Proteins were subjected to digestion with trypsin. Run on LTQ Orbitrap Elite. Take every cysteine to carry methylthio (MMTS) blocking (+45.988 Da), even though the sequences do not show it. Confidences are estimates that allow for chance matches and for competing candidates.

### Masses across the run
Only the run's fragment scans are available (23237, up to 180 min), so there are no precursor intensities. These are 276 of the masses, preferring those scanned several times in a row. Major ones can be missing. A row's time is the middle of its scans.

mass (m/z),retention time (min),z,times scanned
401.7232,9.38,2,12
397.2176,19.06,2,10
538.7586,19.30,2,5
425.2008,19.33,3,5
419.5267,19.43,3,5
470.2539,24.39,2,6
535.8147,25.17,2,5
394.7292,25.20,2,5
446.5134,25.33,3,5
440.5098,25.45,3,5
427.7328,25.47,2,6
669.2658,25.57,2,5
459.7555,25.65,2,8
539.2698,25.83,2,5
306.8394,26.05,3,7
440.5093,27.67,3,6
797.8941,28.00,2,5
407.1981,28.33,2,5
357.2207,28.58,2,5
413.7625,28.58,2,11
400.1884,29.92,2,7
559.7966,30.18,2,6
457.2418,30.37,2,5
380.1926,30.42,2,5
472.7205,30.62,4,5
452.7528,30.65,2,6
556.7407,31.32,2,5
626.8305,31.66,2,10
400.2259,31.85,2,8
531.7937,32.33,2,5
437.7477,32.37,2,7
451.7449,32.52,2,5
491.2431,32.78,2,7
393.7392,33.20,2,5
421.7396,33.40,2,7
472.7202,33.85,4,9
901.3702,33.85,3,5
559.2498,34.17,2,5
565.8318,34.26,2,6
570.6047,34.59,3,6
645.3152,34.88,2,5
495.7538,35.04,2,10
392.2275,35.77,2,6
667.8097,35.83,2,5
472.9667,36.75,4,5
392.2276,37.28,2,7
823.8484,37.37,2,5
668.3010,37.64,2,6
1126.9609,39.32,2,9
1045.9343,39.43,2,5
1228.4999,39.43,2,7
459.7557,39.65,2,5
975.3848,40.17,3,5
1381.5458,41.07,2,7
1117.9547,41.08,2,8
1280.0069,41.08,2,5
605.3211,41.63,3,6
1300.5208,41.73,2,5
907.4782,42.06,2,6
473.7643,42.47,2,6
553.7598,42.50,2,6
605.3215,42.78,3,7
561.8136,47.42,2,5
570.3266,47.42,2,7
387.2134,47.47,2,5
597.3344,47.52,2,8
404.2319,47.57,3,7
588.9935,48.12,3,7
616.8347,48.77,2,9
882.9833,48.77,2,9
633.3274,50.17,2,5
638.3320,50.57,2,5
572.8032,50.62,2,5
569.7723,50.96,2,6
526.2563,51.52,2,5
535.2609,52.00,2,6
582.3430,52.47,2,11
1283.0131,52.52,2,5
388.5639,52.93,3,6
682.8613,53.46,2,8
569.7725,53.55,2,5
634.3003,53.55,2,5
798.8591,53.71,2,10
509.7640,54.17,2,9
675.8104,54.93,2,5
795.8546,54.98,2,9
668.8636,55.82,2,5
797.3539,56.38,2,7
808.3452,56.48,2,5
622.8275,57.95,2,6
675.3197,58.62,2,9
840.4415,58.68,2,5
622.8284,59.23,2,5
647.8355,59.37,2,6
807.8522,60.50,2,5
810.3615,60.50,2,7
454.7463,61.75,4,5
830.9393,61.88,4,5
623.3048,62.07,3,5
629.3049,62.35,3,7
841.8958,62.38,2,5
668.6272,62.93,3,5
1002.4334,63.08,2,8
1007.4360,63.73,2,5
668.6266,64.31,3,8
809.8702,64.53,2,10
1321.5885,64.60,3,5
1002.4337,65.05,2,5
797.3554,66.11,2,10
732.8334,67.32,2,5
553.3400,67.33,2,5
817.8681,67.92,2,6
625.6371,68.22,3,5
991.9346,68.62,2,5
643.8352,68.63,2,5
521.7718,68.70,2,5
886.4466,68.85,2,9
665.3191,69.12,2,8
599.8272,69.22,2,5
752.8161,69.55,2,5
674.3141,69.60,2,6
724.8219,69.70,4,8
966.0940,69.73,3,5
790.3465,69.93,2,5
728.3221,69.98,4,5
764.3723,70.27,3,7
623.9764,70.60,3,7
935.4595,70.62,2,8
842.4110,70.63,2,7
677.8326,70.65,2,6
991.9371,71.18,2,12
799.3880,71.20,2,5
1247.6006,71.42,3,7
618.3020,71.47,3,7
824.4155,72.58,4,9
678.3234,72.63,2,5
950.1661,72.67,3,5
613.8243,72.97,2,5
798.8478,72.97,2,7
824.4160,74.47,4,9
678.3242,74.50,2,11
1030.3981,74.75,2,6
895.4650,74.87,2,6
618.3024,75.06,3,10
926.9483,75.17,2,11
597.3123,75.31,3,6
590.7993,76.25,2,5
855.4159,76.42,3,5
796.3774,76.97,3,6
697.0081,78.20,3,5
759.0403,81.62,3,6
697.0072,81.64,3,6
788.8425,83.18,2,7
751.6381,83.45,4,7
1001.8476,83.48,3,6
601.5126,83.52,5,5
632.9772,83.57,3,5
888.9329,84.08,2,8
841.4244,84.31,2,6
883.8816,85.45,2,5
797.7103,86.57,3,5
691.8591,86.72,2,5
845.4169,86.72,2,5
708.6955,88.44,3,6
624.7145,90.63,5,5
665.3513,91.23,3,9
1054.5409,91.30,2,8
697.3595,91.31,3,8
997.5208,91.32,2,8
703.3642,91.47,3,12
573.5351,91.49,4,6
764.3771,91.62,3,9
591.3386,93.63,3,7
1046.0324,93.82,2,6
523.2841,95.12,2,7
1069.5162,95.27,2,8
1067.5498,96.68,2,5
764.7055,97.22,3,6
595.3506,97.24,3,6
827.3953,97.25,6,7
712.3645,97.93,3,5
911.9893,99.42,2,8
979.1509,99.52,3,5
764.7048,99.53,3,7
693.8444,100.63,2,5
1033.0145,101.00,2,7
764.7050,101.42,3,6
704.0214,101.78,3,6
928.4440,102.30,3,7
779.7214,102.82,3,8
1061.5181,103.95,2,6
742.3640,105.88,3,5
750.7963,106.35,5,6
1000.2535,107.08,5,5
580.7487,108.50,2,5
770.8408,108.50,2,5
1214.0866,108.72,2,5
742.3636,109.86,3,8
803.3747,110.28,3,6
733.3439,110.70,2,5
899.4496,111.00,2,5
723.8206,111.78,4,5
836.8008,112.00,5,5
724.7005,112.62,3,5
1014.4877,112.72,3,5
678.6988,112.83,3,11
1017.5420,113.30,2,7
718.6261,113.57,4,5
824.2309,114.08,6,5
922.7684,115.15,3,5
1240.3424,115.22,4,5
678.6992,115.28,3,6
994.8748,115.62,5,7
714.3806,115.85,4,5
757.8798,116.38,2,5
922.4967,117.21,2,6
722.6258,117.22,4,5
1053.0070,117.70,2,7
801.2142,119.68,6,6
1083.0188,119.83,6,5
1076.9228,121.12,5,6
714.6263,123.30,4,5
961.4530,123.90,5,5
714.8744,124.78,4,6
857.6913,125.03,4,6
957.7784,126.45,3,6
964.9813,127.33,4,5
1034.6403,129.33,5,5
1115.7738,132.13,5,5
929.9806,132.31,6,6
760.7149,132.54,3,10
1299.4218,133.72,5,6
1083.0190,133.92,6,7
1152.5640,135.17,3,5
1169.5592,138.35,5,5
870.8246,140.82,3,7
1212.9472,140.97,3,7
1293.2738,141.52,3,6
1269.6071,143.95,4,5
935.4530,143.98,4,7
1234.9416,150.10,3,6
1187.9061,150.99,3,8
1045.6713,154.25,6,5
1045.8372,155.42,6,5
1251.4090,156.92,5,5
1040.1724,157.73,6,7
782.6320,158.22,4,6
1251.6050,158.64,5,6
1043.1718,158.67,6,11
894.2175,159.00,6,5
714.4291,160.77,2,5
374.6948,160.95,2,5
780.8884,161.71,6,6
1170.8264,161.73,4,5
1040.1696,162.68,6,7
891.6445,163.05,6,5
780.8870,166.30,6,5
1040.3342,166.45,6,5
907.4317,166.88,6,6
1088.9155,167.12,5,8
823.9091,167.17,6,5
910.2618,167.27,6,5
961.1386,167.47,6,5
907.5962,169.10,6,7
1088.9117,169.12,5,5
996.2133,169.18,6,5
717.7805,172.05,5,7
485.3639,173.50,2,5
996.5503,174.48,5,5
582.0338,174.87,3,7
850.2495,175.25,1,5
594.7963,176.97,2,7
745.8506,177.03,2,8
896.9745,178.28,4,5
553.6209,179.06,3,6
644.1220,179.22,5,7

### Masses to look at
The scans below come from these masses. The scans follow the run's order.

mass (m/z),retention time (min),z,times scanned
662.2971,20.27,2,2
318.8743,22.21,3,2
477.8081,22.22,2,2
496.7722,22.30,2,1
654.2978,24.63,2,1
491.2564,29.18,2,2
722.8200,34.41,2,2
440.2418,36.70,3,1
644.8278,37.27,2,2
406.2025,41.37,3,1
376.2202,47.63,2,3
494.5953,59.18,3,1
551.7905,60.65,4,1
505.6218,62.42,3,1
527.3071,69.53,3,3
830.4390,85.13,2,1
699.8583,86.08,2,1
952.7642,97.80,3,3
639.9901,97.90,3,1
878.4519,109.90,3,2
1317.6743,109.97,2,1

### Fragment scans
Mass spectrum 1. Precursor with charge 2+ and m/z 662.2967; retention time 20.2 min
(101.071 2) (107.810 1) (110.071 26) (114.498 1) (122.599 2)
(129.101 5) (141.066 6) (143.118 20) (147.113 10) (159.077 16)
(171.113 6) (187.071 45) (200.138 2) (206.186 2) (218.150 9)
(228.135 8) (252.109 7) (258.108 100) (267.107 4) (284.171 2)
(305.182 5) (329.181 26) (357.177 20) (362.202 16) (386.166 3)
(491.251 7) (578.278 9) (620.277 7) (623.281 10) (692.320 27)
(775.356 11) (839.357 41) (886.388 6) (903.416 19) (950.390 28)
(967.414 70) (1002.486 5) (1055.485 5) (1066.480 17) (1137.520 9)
Peak identities: 101.071 Imm-Q, 129.101 y_1-H2O+, 143.118 internal-AV-CO, 147.113 y_1+, 159.077 a_2+, 171.113 internal-AV, 187.071 b_2+, 200.138 y_2-H2O+, 218.150 y_2+, 228.135 internal-VQ, 258.108 b_3+, 305.182 y_3+, 329.181 a_4+, 357.177 b_4+, 362.202 y_4+, 491.251 y_5+, 578.278 y_6+, 692.320 y_7+, 775.356 y_8-CH4SO+, 839.357 y_8+, 903.416 y_9-CH4SO+, 950.390 y_9-NH3+, 967.414 y_9+, 1002.486 y_10-CH4SO+, 1066.480 y_10+, 1137.520 y_11+
Assignment: GEAVQM[Oxidation]NSEGSAK - high, 99%

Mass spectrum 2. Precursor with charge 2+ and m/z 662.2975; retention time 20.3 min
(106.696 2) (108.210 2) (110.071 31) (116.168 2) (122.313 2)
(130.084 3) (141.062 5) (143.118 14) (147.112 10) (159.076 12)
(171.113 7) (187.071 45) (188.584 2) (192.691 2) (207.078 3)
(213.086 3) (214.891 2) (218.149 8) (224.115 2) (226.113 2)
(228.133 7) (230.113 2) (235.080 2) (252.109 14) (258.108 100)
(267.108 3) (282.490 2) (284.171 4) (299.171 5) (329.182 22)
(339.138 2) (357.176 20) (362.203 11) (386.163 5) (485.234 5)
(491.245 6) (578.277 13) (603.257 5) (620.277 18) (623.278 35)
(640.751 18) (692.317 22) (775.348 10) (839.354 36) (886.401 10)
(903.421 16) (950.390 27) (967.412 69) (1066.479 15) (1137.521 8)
Same precursor as scan 1 and at about the same time. Recurring here: scan 1's y_4+, y_5+, y_6+, y_7+, y_8+, y_9+, y_10+ and y_11+.
Peak identities: 130.084 y_1-NH3+, 143.118 internal-AV-CO, 147.112 y_1+, 159.076 a_2+, 171.113 internal-AV, 187.071 b_2+, 218.149 y_2+, 228.133 internal-VQ, 230.113 a_3+, 258.108 b_3+, 299.171 internal-AVQ, 329.182 a_4+, 357.176 b_4+, 362.203 y_4+, 485.234 b_5+, 491.245 y_5+, 578.277 y_6+, 692.317 y_7+, 839.354 y_8+, 950.390 y_9-NH3+, 967.412 y_9+, 1066.479 y_10+, 1137.521 y_11+
Assignment: GEAVQM[Oxidation]NSEGSAK - high, 99%

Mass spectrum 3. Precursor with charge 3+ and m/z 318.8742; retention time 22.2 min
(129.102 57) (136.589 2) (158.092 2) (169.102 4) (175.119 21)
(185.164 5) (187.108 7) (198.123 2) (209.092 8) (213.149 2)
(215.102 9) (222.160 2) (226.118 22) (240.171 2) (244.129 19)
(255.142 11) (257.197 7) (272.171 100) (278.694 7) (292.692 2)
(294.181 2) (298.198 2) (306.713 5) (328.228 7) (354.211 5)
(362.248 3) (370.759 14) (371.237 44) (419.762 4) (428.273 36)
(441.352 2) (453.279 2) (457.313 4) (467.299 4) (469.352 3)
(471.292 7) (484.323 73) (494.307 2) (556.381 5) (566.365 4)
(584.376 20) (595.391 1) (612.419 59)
Peak identities: 136.589 y_2++, 158.092 y_1-NH3+, 175.119 y_1+, 187.108 a_2+, 215.102 b_2+, 244.129 internal-DK, 255.142 y_2-NH3+, 257.197 internal-KK, 272.171 y_2+, 292.692 b_5++, 298.198 y_5-NH3++, 306.713 y_5++, 354.211 y_3-NH3+, 362.248 y_6-NH3++, 370.759 y_6++, 371.237 y_3+, 419.762 y_7-NH3++, 428.273 y_7++, 453.279 b_4-H2O+, 467.299 y_4-NH3+, 469.352 internal-KKIV, 471.292 b_4+, 484.323 y_4+, 556.381 a_5+, 566.365 b_5-H2O+, 584.376 b_5+, 595.391 y_5-NH3+, 612.419 y_5+
Assignment: VDKKIVPR - high, 99%

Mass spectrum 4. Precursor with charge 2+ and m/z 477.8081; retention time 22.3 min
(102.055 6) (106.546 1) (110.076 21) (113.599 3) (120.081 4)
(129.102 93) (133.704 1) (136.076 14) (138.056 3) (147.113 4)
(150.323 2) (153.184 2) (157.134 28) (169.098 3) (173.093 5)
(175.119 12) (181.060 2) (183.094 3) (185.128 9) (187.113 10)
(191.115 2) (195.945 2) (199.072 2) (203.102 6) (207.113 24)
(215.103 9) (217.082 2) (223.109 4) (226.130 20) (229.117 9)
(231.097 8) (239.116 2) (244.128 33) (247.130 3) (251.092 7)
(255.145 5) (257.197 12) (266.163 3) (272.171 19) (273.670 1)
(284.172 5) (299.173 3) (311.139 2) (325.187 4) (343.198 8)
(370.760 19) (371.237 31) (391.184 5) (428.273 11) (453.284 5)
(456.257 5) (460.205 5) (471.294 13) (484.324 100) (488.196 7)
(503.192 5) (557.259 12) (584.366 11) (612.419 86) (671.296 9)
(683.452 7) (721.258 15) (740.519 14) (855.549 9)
The same neutral mass as scan 3, at another charge and at about the same time. Shared peaks include scan 3's b_4+, y_1+, y_2+, y_3+, y_4+, y_5+, y_6++ and y_7++.
Peak identities: 175.119 y_1+, 215.103 b_2+, 244.128 internal-DK, 255.145 y_2-NH3+, 257.197 internal-KK, 272.171 y_2+, 325.187 b_3-H2O+, 343.198 b_3+, 370.760 y_6++, 371.237 y_3+, 428.273 y_7++, 453.284 b_4-H2O+, 471.294 b_4+, 484.324 y_4+, 612.419 y_5+, 683.452 b_6+, 740.519 y_6+, 855.549 y_7+
Assignment: VDKKIVPR - high, 99%

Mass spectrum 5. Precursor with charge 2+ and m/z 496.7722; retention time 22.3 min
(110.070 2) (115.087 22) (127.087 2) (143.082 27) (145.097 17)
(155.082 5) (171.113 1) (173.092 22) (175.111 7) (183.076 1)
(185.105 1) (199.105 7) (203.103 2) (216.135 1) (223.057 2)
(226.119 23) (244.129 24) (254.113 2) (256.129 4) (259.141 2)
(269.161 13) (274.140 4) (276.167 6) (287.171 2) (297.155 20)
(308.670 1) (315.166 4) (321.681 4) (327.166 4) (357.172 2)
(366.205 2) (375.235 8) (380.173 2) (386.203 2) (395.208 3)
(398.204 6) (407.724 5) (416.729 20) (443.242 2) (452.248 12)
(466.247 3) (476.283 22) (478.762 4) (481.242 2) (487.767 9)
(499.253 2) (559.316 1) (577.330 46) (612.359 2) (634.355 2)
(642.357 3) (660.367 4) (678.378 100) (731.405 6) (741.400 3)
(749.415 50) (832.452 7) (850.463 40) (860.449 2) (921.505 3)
Peak identities: 115.087 a_2+, 143.082 b_2+, 145.097 internal-AT-CO, 155.082 internal-AT-H2O, 173.092 internal-AT, 203.103 internal-TT, 216.135 a_3+, 226.119 b_3-H2O+, 244.129 b_3+, 256.129 internal-TAT-H2O, 259.141 y_2-NH3+, 274.140 internal-TAT, 276.167 y_2+, 287.171 a_4+, 297.155 b_4-H2O+, 315.166 b_4+, 366.205 y_7-H2O++, 375.235 y_3+, 398.204 b_5-H2O+, 416.729 y_8-H2O++, 452.248 y_9-H2O++, 476.283 y_4+, 487.767 p-H2O++, 499.253 b_6-H2O+, 559.316 y_5-H2O+, 577.330 y_5+, 660.367 y_6-H2O+, 678.378 y_6+, 731.405 y_7-H2O+, 749.415 y_7+, 832.452 y_8-H2O+, 850.463 y_8+, 921.505 y_9+
Assignment: AATATTTVTR - high, 99%

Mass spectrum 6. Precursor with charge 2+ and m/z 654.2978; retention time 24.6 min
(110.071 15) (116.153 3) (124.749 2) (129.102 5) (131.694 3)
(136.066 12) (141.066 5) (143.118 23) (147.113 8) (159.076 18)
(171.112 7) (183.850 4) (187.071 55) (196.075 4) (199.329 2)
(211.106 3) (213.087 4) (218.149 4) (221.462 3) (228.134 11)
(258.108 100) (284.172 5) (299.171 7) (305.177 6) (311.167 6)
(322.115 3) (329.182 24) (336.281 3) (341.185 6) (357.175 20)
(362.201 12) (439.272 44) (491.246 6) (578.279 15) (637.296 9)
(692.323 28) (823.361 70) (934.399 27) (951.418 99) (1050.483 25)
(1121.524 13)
Relative to scan 1, the neutral mass is about 16.00 Da lighter. Shared peaks include that scan's b_4+, y_1+, y_2+, y_3+, y_4+, y_5+, y_6+ and y_7+. Shifted by that mass: that scan's y_8+ to 823.361, y_9+ to 951.418, y_10+ to 1050.483, y_11+ to 1121.524.
Peak identities: 129.102 y_1-H2O+, 143.118 internal-AV-CO, 147.113 y_1+, 159.076 a_2+, 171.112 internal-AV, 187.071 b_2+, 218.149 y_2+, 228.134 internal-VQ, 258.108 b_3+, 299.171 internal-AVQ, 305.177 y_3+, 329.182 a_4+, 357.175 b_4+, 362.201 y_4+, 491.246 y_5+, 578.279 y_6+, 692.323 y_7+, 823.361 y_8+, 934.399 y_9-NH3+, 951.418 y_9+, 1050.483 y_10+, 1121.524 y_11+
Assignment: GEAVQMNSEGSAK - high, 99%

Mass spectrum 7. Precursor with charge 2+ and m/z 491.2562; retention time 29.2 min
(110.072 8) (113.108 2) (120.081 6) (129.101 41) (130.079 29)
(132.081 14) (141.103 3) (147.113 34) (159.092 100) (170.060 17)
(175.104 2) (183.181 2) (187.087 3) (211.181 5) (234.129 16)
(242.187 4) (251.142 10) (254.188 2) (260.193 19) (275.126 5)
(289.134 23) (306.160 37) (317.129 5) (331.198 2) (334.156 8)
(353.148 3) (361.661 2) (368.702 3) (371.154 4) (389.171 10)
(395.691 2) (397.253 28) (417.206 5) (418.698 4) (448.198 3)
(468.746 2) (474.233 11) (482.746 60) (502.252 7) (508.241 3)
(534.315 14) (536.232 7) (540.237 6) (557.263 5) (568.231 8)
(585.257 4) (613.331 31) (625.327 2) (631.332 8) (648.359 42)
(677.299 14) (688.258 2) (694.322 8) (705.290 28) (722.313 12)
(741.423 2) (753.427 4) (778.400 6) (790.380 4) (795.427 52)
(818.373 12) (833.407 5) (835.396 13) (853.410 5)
Peak identities: 110.072 Imm-H, 120.081 Imm-F, 129.101 y_1-H2O+, 147.113 y_1+, 159.092 Imm-W, 242.187 y_2-H2O+, 260.193 y_2+, 275.126 internal-HH, 306.160 a_2+, 334.156 b_2+, 353.148 b_5-NH3++, 361.661 b_5++, 389.171 internal-NHH, 397.253 y_3+, 448.198 b_3+, 482.746 p-NH3++, 502.252 internal-NHHL, 534.315 y_4+, 557.263 a_4+, 568.231 b_4-NH3+, 585.257 b_4+, 631.332 y_5-NH3+, 648.359 y_5+, 694.322 a_5+, 705.290 b_5-NH3+, 722.313 b_5+, 778.400 y_6-NH3+, 795.427 y_6+, 818.373 b_6-NH3+, 835.396 b_6+
Assignment: WFNHHLK - high, 99%

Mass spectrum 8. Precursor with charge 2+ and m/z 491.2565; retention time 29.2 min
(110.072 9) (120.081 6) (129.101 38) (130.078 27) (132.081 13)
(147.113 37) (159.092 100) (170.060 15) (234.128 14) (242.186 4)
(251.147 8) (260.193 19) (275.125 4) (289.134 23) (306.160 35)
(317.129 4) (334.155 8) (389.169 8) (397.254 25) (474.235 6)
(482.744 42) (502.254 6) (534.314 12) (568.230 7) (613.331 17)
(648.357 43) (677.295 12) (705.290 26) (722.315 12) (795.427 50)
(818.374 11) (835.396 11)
Same precursor as scan 7 and at about the same time. The peaks in common include scan 7's b_5+, b_6+, y_1+, y_2+, y_3+, y_4+, y_5+ and y_6+.
Peak identities: 110.072 Imm-H, 120.081 Imm-F, 129.101 y_1-H2O+, 147.113 y_1+, 159.092 Imm-W, 242.186 y_2-H2O+, 260.193 y_2+, 275.125 internal-HH, 306.160 a_2+, 334.155 b_2+, 389.169 internal-NHH, 397.254 y_3+, 482.744 p-NH3++, 502.254 internal-NHHL, 534.314 y_4+, 568.230 b_4-NH3+, 648.357 y_5+, 705.290 b_5-NH3+, 722.315 b_5+, 795.427 y_6+, 818.374 b_6-NH3+, 835.396 b_6+
Assignment: WFNHHLK - high, 99%

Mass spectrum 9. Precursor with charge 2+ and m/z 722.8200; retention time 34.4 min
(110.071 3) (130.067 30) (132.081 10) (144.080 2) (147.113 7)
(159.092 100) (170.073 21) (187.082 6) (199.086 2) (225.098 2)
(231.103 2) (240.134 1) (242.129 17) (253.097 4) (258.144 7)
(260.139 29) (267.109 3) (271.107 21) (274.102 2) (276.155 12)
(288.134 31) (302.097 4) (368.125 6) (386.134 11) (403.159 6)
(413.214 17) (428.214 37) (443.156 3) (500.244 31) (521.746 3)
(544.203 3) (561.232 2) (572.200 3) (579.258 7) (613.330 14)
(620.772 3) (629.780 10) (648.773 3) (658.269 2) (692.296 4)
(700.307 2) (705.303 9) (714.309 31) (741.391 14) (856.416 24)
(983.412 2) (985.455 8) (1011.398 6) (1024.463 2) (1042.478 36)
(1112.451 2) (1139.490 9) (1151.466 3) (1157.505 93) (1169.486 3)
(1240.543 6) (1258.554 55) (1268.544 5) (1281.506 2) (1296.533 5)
Peak identities: 110.071 Imm-H, 147.113 y_1+, 159.092 Imm-W, 225.098 internal-SH, 258.144 y_2-H2O+, 260.139 a_2+, 267.109 internal-HE, 274.102 internal-TDG, 276.155 y_2+, 288.134 b_2+, 302.097 internal-DGE, 403.159 b_3+, 413.214 y_3+, 500.244 y_4+, 521.746 y_9++, 579.258 y_10++, 613.330 y_5+, 620.772 y_11-H2O++, 629.780 y_11++, 714.309 p-NH3++, 741.391 y_6+, 856.416 y_7+, 985.455 y_8+, 1024.463 y_9-H2O+, 1042.478 y_9+, 1139.490 y_10-H2O+, 1151.466 b_10-H2O+, 1157.505 y_10+, 1169.486 b_10+, 1240.543 y_11-H2O+, 1258.554 y_11+, 1281.506 b_11-NH3+
Assignment: WTDGEDQLSHEK - high, 99%

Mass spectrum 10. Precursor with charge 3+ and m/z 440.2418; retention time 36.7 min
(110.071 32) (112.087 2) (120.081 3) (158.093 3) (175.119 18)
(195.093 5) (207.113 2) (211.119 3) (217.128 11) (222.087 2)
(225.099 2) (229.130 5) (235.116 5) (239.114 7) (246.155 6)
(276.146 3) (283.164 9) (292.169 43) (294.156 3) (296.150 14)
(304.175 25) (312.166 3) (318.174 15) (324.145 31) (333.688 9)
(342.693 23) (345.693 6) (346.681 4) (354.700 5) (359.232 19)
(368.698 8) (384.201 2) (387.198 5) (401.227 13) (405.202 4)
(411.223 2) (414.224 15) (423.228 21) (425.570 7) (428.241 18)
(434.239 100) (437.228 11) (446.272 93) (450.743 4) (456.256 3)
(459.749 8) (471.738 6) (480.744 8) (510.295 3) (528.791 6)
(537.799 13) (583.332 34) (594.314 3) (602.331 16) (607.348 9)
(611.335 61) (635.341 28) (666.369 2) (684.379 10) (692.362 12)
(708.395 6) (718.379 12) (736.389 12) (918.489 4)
Peak identities: 110.071 Imm-H, 112.087 Imm-R-NH3, 120.081 Imm-F, 158.093 y_1-NH3+, 175.119 y_1+, 211.119 internal-HT-CO, 225.099 internal-HS, 229.130 y_2-NH3+, 239.114 internal-HT, 246.155 y_2+, 283.164 y_5-H2O++, 292.169 y_5++, 304.175 internal-FR, 318.174 b_5++, 333.688 y_6-H2O++, 342.693 y_6++, 368.698 b_6++, 384.201 b_3-NH3+, 401.227 b_3+, 411.223 y_7++, 434.239 p-H2O+++, 437.228 b_7++, 446.272 y_4+, 450.743 y_8-H2O++, 459.749 y_8++, 471.738 b_8-H2O++, 480.744 b_8++, 528.791 y_9-H2O++, 537.799 y_9++, 583.332 y_5+, 602.331 y_10-H2O++, 607.348 a_5+, 611.335 y_10++, 635.341 b_5+, 666.369 y_6-H2O+, 684.379 y_6+, 708.395 a_6+, 718.379 b_6-H2O+, 736.389 b_6+, 918.489 y_8+
Assignment: PFRPHTHSIAR - high, 99%

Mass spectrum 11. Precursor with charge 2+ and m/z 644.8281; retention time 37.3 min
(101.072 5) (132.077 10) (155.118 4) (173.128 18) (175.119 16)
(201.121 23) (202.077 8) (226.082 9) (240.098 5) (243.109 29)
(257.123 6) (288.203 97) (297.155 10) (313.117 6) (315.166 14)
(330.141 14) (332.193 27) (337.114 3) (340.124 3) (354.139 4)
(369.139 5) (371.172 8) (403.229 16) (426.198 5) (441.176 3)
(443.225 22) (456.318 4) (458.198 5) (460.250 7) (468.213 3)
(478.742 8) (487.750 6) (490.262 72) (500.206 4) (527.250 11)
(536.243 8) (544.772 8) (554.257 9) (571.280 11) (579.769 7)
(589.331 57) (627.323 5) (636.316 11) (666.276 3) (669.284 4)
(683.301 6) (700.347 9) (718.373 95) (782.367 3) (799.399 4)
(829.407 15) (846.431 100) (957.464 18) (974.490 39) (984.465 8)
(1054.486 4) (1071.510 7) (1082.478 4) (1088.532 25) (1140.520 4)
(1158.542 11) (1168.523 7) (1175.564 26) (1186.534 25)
Peak identities: 101.072 Imm-Q, 173.128 a_2+, 175.119 y_1+, 201.121 b_2+, 243.109 internal-NQ, 257.123 internal-QQ, 288.203 y_2+, 297.155 b_3-H2O+, 315.166 b_3+, 330.141 internal-SNQ, 403.229 y_3+, 426.198 b_4-NH3+, 443.225 b_4+, 458.198 internal-SNQQ, 478.742 y_8-H2O++, 487.750 y_8++, 490.262 y_4+, 500.206 internal-NQQE, 544.772 y_9++, 554.257 b_5-NH3+, 571.280 b_5+, 579.769 y_10-NH3++, 589.331 y_5+, 636.316 p-NH3++, 683.301 b_6-NH3+, 718.373 y_6+, 782.367 b_7-NH3+, 799.399 b_7+, 829.407 y_7-NH3+, 846.431 y_7+, 957.464 y_8-NH3+, 974.490 y_8+, 1071.510 y_9-NH3+, 1088.532 y_9+, 1158.542 y_10-NH3+, 1175.564 y_10+
Assignment: LSNQQEVSDLR - high, 99%

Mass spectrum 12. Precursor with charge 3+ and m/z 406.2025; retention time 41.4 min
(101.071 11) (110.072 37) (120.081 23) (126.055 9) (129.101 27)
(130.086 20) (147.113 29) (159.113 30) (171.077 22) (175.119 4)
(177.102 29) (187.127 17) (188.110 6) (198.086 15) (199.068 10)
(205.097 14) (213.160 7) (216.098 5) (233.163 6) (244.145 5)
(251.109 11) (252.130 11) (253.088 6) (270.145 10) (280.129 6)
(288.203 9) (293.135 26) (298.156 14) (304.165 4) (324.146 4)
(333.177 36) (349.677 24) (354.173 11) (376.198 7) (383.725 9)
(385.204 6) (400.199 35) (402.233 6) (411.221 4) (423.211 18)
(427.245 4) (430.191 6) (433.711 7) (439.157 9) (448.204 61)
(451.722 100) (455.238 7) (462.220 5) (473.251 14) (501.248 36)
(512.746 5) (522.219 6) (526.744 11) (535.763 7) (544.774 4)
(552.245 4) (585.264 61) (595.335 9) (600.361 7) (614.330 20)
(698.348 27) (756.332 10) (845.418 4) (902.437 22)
Peak identities: 101.071 a_1+, 110.072 Imm-H, 120.081 Imm-F, 129.101 y_1-H2O+, 130.086 y_1-NH3+, 147.113 y_1+, 177.102 internal-GF-CO, 198.086 b_2-H2O+, 199.068 b_2-NH3+, 205.097 internal-GF, 216.098 b_2+, 293.135 y_5++, 304.165 internal-VGF, 333.177 y_3+, 349.677 y_6++, 354.173 b_4-H2O+, 376.198 b_7-H2O++, 385.204 b_7++, 400.199 p-H2O+++, 423.211 y_7++, 430.191 y_4-H2O+, 433.711 b_8-H2O++, 439.157 internal-HN[Deamidated]GE, 448.204 y_4+, 451.722 y_8++, 455.238 internal-GFLH, 462.220 b_9-H2O++, 526.744 b_10-H2O++, 535.763 y_10-H2O++, 544.774 y_10++, 585.264 y_5+, 614.330 b_6-H2O+, 698.348 y_6+, 845.418 y_7+, 902.437 y_8+
Assignment: QSVGFLHN[Deamidated]GEK - high, 99%

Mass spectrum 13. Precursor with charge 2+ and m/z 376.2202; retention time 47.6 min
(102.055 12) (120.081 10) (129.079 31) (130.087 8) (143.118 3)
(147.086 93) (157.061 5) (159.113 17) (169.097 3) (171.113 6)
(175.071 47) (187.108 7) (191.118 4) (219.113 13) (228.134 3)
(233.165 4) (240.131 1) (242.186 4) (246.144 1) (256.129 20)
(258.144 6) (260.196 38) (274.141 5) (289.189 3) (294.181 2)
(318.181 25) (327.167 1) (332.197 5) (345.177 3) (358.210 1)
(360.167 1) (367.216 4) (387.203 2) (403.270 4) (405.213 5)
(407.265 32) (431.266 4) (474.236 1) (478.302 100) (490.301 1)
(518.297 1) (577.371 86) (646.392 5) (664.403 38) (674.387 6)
Peak identities: 120.081 Imm-F, 130.087 y_1-NH3+, 143.118 internal-VA-CO, 157.061 b_2-H2O+, 159.113 internal-SV-CO, 169.097 internal-SV-H2O, 171.113 internal-VA, 175.071 b_2+, 187.108 internal-SV, 191.118 internal-AF-CO, 219.113 internal-AF, 242.186 y_2-H2O+, 246.144 a_3+, 256.129 b_3-H2O+, 258.144 internal-SVA, 260.196 y_2+, 274.141 b_3+, 289.189 y_5++, 318.181 internal-VAF, 327.167 b_4-H2O+, 332.197 internal-AFI, 345.177 b_4+, 367.216 p-H2O++, 405.213 internal-SVAF, 407.265 y_3+, 431.266 internal-VAFI, 474.236 b_5-H2O+, 478.302 y_4+, 577.371 y_5+, 646.392 y_6-H2O+, 664.403 y_6+
Assignment: SSVAFIK - high, 99%

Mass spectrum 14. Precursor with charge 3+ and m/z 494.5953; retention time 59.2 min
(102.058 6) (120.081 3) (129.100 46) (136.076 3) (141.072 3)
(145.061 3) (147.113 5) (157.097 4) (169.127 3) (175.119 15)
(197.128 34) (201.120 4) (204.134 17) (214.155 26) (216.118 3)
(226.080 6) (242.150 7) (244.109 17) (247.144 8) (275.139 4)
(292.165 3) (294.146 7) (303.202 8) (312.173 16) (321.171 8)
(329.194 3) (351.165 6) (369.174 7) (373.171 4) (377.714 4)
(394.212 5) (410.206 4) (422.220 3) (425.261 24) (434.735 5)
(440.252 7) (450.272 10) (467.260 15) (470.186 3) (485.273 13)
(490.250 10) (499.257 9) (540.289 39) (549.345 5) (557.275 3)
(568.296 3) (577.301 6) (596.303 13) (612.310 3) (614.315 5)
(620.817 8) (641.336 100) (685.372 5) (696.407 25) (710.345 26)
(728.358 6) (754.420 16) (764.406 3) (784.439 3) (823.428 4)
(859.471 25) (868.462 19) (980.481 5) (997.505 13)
Peak identities: 145.061 internal-SG, 157.097 internal-GV, 175.119 y_1+, 214.155 a_2+, 242.150 b_2+, 321.171 y_5++, 369.174 b_4-NH3+, 373.171 internal-SGVE, 377.714 y_6++, 425.261 y_3+, 434.735 y_7++, 467.260 b_5-H2O+, 485.273 b_5+, 490.250 y_8-H2O++, 499.257 y_8++, 540.289 y_4+, 568.296 y_10-H2O++, 577.301 y_10++, 596.303 b_6-H2O+, 612.310 y_11-NH3++, 614.315 b_6+, 620.817 y_11++, 641.336 y_5+, 710.345 b_7-H2O+, 728.358 b_7+, 754.420 y_6+, 823.428 b_8-H2O+, 868.462 y_7+, 980.481 y_8-NH3+, 997.505 y_8+
Assignment: QLSGVENITDLHR - high, 99%

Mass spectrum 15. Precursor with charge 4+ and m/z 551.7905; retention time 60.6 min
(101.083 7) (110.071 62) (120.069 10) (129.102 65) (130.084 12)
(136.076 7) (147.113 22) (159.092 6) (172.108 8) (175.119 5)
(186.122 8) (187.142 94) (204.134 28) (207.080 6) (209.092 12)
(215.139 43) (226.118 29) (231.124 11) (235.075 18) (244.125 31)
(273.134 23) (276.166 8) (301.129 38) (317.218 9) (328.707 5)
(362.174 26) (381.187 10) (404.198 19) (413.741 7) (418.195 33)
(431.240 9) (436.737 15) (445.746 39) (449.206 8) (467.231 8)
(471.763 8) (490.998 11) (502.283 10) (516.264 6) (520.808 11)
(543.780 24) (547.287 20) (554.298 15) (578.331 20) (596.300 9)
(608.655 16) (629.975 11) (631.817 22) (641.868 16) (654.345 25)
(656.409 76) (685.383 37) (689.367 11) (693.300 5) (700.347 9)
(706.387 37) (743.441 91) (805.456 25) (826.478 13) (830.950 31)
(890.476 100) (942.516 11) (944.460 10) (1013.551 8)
Peak identities: no assignments
Assignment: unidentified

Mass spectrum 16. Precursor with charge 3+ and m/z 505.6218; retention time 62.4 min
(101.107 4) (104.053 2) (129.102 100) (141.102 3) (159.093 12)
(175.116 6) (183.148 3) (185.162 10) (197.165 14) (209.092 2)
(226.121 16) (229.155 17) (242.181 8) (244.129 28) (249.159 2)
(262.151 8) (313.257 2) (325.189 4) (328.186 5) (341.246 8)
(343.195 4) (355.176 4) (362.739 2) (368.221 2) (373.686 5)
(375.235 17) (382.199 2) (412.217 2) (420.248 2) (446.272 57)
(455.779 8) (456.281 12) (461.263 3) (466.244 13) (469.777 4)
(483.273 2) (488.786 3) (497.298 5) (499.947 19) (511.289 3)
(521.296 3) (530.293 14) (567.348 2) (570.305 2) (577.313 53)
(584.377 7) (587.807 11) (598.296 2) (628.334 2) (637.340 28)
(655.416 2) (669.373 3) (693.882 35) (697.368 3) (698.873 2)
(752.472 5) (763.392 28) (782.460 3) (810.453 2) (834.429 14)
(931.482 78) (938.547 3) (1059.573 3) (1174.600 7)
Peak identities: 101.107 a_1+, 104.053 Imm-M, 159.093 Imm-W, 244.129 internal-DK, 262.151 y_2+, 313.257 a_3+, 328.186 internal-LVD, 343.195 internal-VDK, 355.176 internal-PAW, 368.221 b_7-NH3++, 373.686 y_6-NH3++, 375.235 y_3+, 382.199 y_6++, 412.217 internal-DKPA, 446.272 y_4+, 456.281 b_4+, 461.263 b_8-NH3++, 466.244 y_8++, 469.777 b_8++, 483.273 internal-KPAW, 499.947 p-NH3+++, 530.293 y_9++, 567.348 b_5-NH3+, 577.313 y_5+, 584.377 b_5+, 587.807 y_10++, 628.334 y_11-H2O++, 637.340 y_11++, 693.882 y_12++, 752.472 b_7+, 763.392 y_6+, 834.429 y_7+, 931.482 y_8+, 938.547 b_8+, 1059.573 y_9+, 1174.600 y_10+
Assignment: KLVDKPAWMALSR - low, 50%; else KIVDKPAWMALSR - low, 50%
I/L variants: identical fragment masses.

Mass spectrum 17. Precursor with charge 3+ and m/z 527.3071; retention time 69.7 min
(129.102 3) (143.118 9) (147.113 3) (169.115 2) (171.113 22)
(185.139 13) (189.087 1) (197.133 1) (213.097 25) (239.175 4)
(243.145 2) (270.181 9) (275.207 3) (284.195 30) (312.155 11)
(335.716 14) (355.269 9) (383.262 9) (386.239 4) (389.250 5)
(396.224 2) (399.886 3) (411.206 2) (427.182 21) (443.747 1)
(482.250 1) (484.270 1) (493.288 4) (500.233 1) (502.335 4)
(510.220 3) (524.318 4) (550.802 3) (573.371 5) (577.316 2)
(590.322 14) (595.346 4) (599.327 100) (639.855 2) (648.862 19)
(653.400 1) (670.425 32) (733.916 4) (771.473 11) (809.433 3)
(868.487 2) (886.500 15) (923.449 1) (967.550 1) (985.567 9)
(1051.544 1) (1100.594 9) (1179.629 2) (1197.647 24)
Peak identities: 129.102 y_1-H2O+, 143.118 a_2+, 147.113 y_1+, 171.113 b_2+, 243.145 internal-NK, 270.181 internal-GIV, 275.207 y_2+, 284.195 b_3+, 355.269 a_4+, 383.262 b_4+, 389.250 y_3+, 550.802 y_10++, 590.322 y_11-H2O++, 599.327 y_11++, 639.855 y_12-H2O++, 648.862 y_12++, 733.916 y_14++, 1100.594 y_10+, 1179.629 y_11-H2O+, 1197.647 y_11+
Assignment: LGIVPEVDTPAVNKK - high, 99%

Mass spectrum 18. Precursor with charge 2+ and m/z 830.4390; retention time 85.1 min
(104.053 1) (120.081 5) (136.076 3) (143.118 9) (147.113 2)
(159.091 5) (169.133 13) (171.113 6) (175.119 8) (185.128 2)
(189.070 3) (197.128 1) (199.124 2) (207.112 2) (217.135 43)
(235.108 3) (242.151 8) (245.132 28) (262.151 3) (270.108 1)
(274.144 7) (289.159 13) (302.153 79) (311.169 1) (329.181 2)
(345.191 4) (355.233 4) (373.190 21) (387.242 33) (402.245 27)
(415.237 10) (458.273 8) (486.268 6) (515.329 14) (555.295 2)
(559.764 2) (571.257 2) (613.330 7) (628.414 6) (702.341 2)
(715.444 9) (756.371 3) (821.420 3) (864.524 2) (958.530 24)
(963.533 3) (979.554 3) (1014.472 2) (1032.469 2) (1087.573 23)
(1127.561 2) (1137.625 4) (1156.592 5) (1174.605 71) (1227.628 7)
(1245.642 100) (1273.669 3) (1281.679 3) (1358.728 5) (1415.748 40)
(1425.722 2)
Peak identities: 104.053 Imm-M, 143.118 internal-GI-CO, 171.113 internal-GI, 175.119 y_1+, 185.128 internal-IA, 189.070 internal-MG, 217.135 a_2+, 242.151 internal-GIA, 245.132 b_2+, 289.159 y_2+, 302.153 b_3+, 329.181 internal-GIAS, 373.190 internal-MGIA, 387.242 a_4+, 402.245 y_3+, 415.237 b_4+, 515.329 y_4+, 555.295 b_6-H2O+, 628.414 y_5+, 702.341 b_7+, 715.444 y_6+, 958.530 y_8+, 1032.469 b_10+, 1087.573 y_9+, 1156.592 y_10-H2O+, 1174.605 y_10+, 1227.628 y_11-H2O+, 1245.642 y_11+, 1358.728 y_12+, 1415.748 y_13+
Assignment: IMGIASEENSLILNR - high, 99%

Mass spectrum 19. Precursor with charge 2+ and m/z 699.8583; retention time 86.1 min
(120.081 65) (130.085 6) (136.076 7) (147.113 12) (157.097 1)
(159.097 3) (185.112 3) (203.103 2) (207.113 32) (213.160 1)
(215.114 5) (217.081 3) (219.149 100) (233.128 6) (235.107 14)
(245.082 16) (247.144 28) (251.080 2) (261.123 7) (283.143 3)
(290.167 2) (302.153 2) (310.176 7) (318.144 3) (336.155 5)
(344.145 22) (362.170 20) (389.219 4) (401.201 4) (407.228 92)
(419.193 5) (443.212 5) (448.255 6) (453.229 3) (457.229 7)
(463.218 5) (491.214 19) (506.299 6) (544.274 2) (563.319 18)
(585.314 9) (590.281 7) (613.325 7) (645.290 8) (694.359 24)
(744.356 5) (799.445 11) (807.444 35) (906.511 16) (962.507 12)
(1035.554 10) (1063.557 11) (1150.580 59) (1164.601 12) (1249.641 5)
Peak identities: 120.081 Imm-F, 130.085 y_1-NH3+, 136.076 Imm-Y, 147.113 y_1+, 157.097 internal-GV, 213.160 internal-VI, 219.149 a_2+, 233.128 internal-PY-CO, 247.144 b_2+, 261.123 internal-PY, 302.153 internal-IMG, 310.176 y_2+, 344.145 internal-VDE, 362.170 b_3+, 389.219 y_3-H2O+, 407.228 y_3+, 443.212 internal-VDEV, 457.229 internal-DEVI, 463.218 a_4+, 491.214 b_4+, 506.299 y_4+, 563.319 y_5+, 590.281 b_5+, 694.359 y_6+, 807.444 y_7+, 906.511 y_8+, 1035.554 y_9+, 1150.580 y_10+, 1249.641 y_11+
Assignment: FVDEVIMGVPYK at M+2 - fairly high, 90%

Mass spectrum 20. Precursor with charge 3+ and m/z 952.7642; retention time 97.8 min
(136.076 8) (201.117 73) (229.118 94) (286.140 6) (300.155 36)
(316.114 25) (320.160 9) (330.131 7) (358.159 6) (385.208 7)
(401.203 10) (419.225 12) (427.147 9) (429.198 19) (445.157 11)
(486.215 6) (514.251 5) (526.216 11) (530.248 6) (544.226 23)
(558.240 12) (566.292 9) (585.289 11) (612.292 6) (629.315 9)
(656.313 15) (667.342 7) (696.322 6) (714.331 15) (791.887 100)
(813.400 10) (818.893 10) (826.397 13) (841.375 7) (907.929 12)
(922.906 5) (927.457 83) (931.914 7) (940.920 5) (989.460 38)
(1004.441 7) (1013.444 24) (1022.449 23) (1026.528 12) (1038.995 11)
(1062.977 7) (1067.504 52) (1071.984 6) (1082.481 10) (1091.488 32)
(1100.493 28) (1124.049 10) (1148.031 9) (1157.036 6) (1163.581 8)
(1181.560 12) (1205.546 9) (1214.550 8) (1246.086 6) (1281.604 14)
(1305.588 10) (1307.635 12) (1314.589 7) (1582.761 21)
Peak identities: 136.076 Imm-Y, 229.118 b_2+, 300.155 b_3+, 316.114 internal-AED, 320.160 internal-GVY, 330.131 internal-EAE, 401.203 a_4+, 419.225 y_5+, 429.198 b_4+, 445.157 internal-EAED, 526.216 b_5-H2O+, 544.226 b_5+, 566.292 y_6+, 667.342 y_7+, 791.887 y_15++, 927.457 y_9+, 1026.528 y_10+, 1148.031 y_21-H2O++, 1157.036 y_21++, 1163.581 y_11+, 1205.546 y_22-H2O++, 1214.550 y_22++, 1305.588 y_24-H2O++, 1307.635 y_13+, 1314.589 y_24++, 1582.761 y_15+
Assignment: VEAEDVGVYYCFQGSHVPYTFGGGTK - low, 40%

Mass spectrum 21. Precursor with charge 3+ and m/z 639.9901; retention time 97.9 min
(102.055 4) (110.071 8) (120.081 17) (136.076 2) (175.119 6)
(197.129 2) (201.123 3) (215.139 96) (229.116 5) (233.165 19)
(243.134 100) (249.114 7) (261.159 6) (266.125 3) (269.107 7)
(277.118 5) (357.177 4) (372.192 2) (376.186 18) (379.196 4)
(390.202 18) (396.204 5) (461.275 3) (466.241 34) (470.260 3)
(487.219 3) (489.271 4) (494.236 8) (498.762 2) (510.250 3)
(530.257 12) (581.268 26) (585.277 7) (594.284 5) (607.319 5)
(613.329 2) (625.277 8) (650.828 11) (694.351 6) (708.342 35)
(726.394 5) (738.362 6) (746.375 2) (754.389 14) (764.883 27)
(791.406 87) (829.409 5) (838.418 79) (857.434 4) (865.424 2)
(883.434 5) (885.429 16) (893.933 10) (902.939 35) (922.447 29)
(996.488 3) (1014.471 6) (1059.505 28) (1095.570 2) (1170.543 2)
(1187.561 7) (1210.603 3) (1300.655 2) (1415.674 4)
Peak identities: 102.055 Imm-E, 110.071 Imm-H, 120.081 Imm-F, 136.076 Imm-Y, 175.119 y_1+, 215.139 a_2+, 233.165 internal-FI-CO, 243.134 b_2+, 261.159 internal-FI, 266.125 internal-QH, 269.107 internal-HM, 277.118 internal-EF, 357.177 internal-DLQ, 372.192 b_3-H2O+, 376.186 internal-FID, 390.202 b_3+, 396.204 y_7++, 466.241 y_4+, 470.260 internal-IDLQ, 489.271 internal-FIDL, 494.236 internal-DLQH, 498.762 b_8++, 510.250 internal-LQHM, 530.257 y_9++, 581.268 y_5+, 594.284 y_10++, 650.828 y_11++, 694.351 y_6+, 708.342 y_12++, 746.375 b_13-H2O++, 764.883 y_13++, 791.406 y_7+, 829.409 y_14-H2O++, 838.418 y_14++, 893.933 y_15-H2O++, 902.939 y_15++, 922.447 y_8+, 1059.505 y_9+, 1170.543 y_10-NH3+, 1187.561 y_10+, 1300.655 y_11+, 1415.674 y_12+
Assignment: IEFIDLQHMPLN[Deamidated]GYAR - low, 50%; else IEFIDIQHMPLN[Deamidated]GYAR - low, 50%
I/L variants: identical fragment masses.

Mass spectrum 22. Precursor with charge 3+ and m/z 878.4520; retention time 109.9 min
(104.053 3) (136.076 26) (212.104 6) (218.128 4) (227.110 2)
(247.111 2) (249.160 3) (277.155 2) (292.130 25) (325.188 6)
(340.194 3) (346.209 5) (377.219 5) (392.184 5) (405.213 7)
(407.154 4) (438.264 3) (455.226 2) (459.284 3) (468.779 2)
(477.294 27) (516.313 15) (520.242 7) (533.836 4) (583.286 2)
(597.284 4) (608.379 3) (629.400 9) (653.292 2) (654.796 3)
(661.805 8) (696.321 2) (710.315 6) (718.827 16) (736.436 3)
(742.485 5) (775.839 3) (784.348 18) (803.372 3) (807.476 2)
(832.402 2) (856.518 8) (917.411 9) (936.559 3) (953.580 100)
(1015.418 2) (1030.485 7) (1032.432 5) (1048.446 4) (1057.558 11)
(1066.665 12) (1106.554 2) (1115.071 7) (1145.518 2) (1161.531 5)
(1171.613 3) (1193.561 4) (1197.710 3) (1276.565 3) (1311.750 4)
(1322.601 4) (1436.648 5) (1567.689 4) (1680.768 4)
Peak identities: 104.053 Imm-M, 136.076 Imm-Y, 212.104 internal-PN, 249.160 internal-YI-CO, 277.155 internal-YI, 292.130 b_3+, 325.188 internal-LPN, 346.209 y_3+, 377.219 a_4+, 392.184 internal-YID, 405.213 b_4+, 407.154 internal-NYE, 455.226 internal-DPNK, 468.779 y_9-NH3++, 477.294 y_9++, 516.313 y_5+, 520.242 b_5+, 533.836 y_10++, 597.284 b_11++, 608.379 internal-PNLLGL, 629.400 y_6+, 653.292 b_12-NH3++, 661.805 b_12++, 710.315 b_13-NH3++, 718.827 b_13++, 742.485 y_7+, 775.839 b_14-NH3++, 784.348 b_14++, 936.559 y_9-NH3+, 953.580 y_9+, 1057.558 y_19++, 1066.665 y_10+, 1106.554 y_20-NH3++, 1115.071 y_20++, 1171.613 y_21++, 1193.561 b_11+, 1197.710 y_11+, 1311.750 y_12+, 1322.601 b_12+, 1436.648 b_13+, 1567.689 b_14+, 1680.768 b_15+
Assignment: GAYIDPNKGNYENMLPNLLGLQAK - high, 99%

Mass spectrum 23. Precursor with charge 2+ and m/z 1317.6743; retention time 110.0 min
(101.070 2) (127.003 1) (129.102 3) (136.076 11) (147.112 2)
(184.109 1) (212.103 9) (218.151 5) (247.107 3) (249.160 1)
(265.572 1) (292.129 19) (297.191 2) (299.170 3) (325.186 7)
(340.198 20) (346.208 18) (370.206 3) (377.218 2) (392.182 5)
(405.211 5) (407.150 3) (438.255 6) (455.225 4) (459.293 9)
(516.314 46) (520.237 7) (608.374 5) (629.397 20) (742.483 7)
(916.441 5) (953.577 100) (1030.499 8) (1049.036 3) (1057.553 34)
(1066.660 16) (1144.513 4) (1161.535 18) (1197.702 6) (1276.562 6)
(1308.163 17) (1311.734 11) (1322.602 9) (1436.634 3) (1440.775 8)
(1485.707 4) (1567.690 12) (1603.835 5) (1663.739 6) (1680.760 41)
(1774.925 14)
Peak identities: 101.070 a_2+, 129.102 y_1-H2O+, 136.076 Imm-Y, 147.112 y_1+, 184.109 internal-PN-CO, 212.103 internal-PN, 218.151 y_2+, 292.129 b_3+, 299.170 internal-GLQ, 325.186 internal-LPN, 340.198 internal-PNK, 346.208 y_3+, 370.206 internal-GLQA, 377.218 a_4+, 392.182 internal-YID, 405.211 b_4+, 455.225 internal-DPNK, 459.293 y_4+, 516.314 y_5+, 520.237 b_5+, 608.374 internal-PNLLGL, 629.397 y_6+, 742.483 y_7+, 916.441 b_9+, 953.577 y_9+, 1030.499 b_10+, 1049.036 y_19-NH3++, 1057.553 y_19++, 1066.660 y_10+, 1197.702 y_11+, 1308.163 p-H2O++, 1311.734 y_12+, 1322.602 b_12+, 1436.634 b_13+, 1440.775 y_13+, 1567.690 b_14+, 1603.835 y_14+, 1663.739 b_15-NH3+, 1680.760 b_15+, 1774.925 y_16+
Assignment: GAYIDPNKGNYENMLPNLLGLQAK at M+1 - high, 99%

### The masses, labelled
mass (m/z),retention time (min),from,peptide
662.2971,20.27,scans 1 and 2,GEAVQM[Oxidation]NSEGSAK
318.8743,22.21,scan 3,VDKKIVPR
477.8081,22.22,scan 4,VDKKIVPR
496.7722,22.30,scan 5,AATATTTVTR
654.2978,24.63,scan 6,GEAVQMNSEGSAK
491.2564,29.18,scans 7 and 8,WFNHHLK
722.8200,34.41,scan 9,WTDGEDQLSHEK
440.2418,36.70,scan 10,PFRPHTHSIAR
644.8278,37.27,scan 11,LSNQQEVSDLR
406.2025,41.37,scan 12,QSVGFLHN[Deamidated]GEK
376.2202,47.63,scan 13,SSVAFIK
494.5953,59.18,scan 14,QLSGVENITDLHR
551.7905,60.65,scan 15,not assigned
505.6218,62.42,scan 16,KLVDKPAWMALSR (I or L uncertain)
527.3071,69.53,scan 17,LGIVPEVDTPAVNKK
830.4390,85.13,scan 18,IMGIASEENSLILNR
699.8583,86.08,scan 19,FVDEVIMGVPYK at M+2
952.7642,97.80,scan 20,VEAEDVGVYYCFQGSHVPYTFGGGTK (only a guess)
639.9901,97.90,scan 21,IEFIDLQHMPLN[Deamidated]GYAR (I or L uncertain)
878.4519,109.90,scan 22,GAYIDPNKGNYENMLPNLLGLQAK
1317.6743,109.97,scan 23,GAYIDPNKGNYENMLPNLLGLQAK at M+1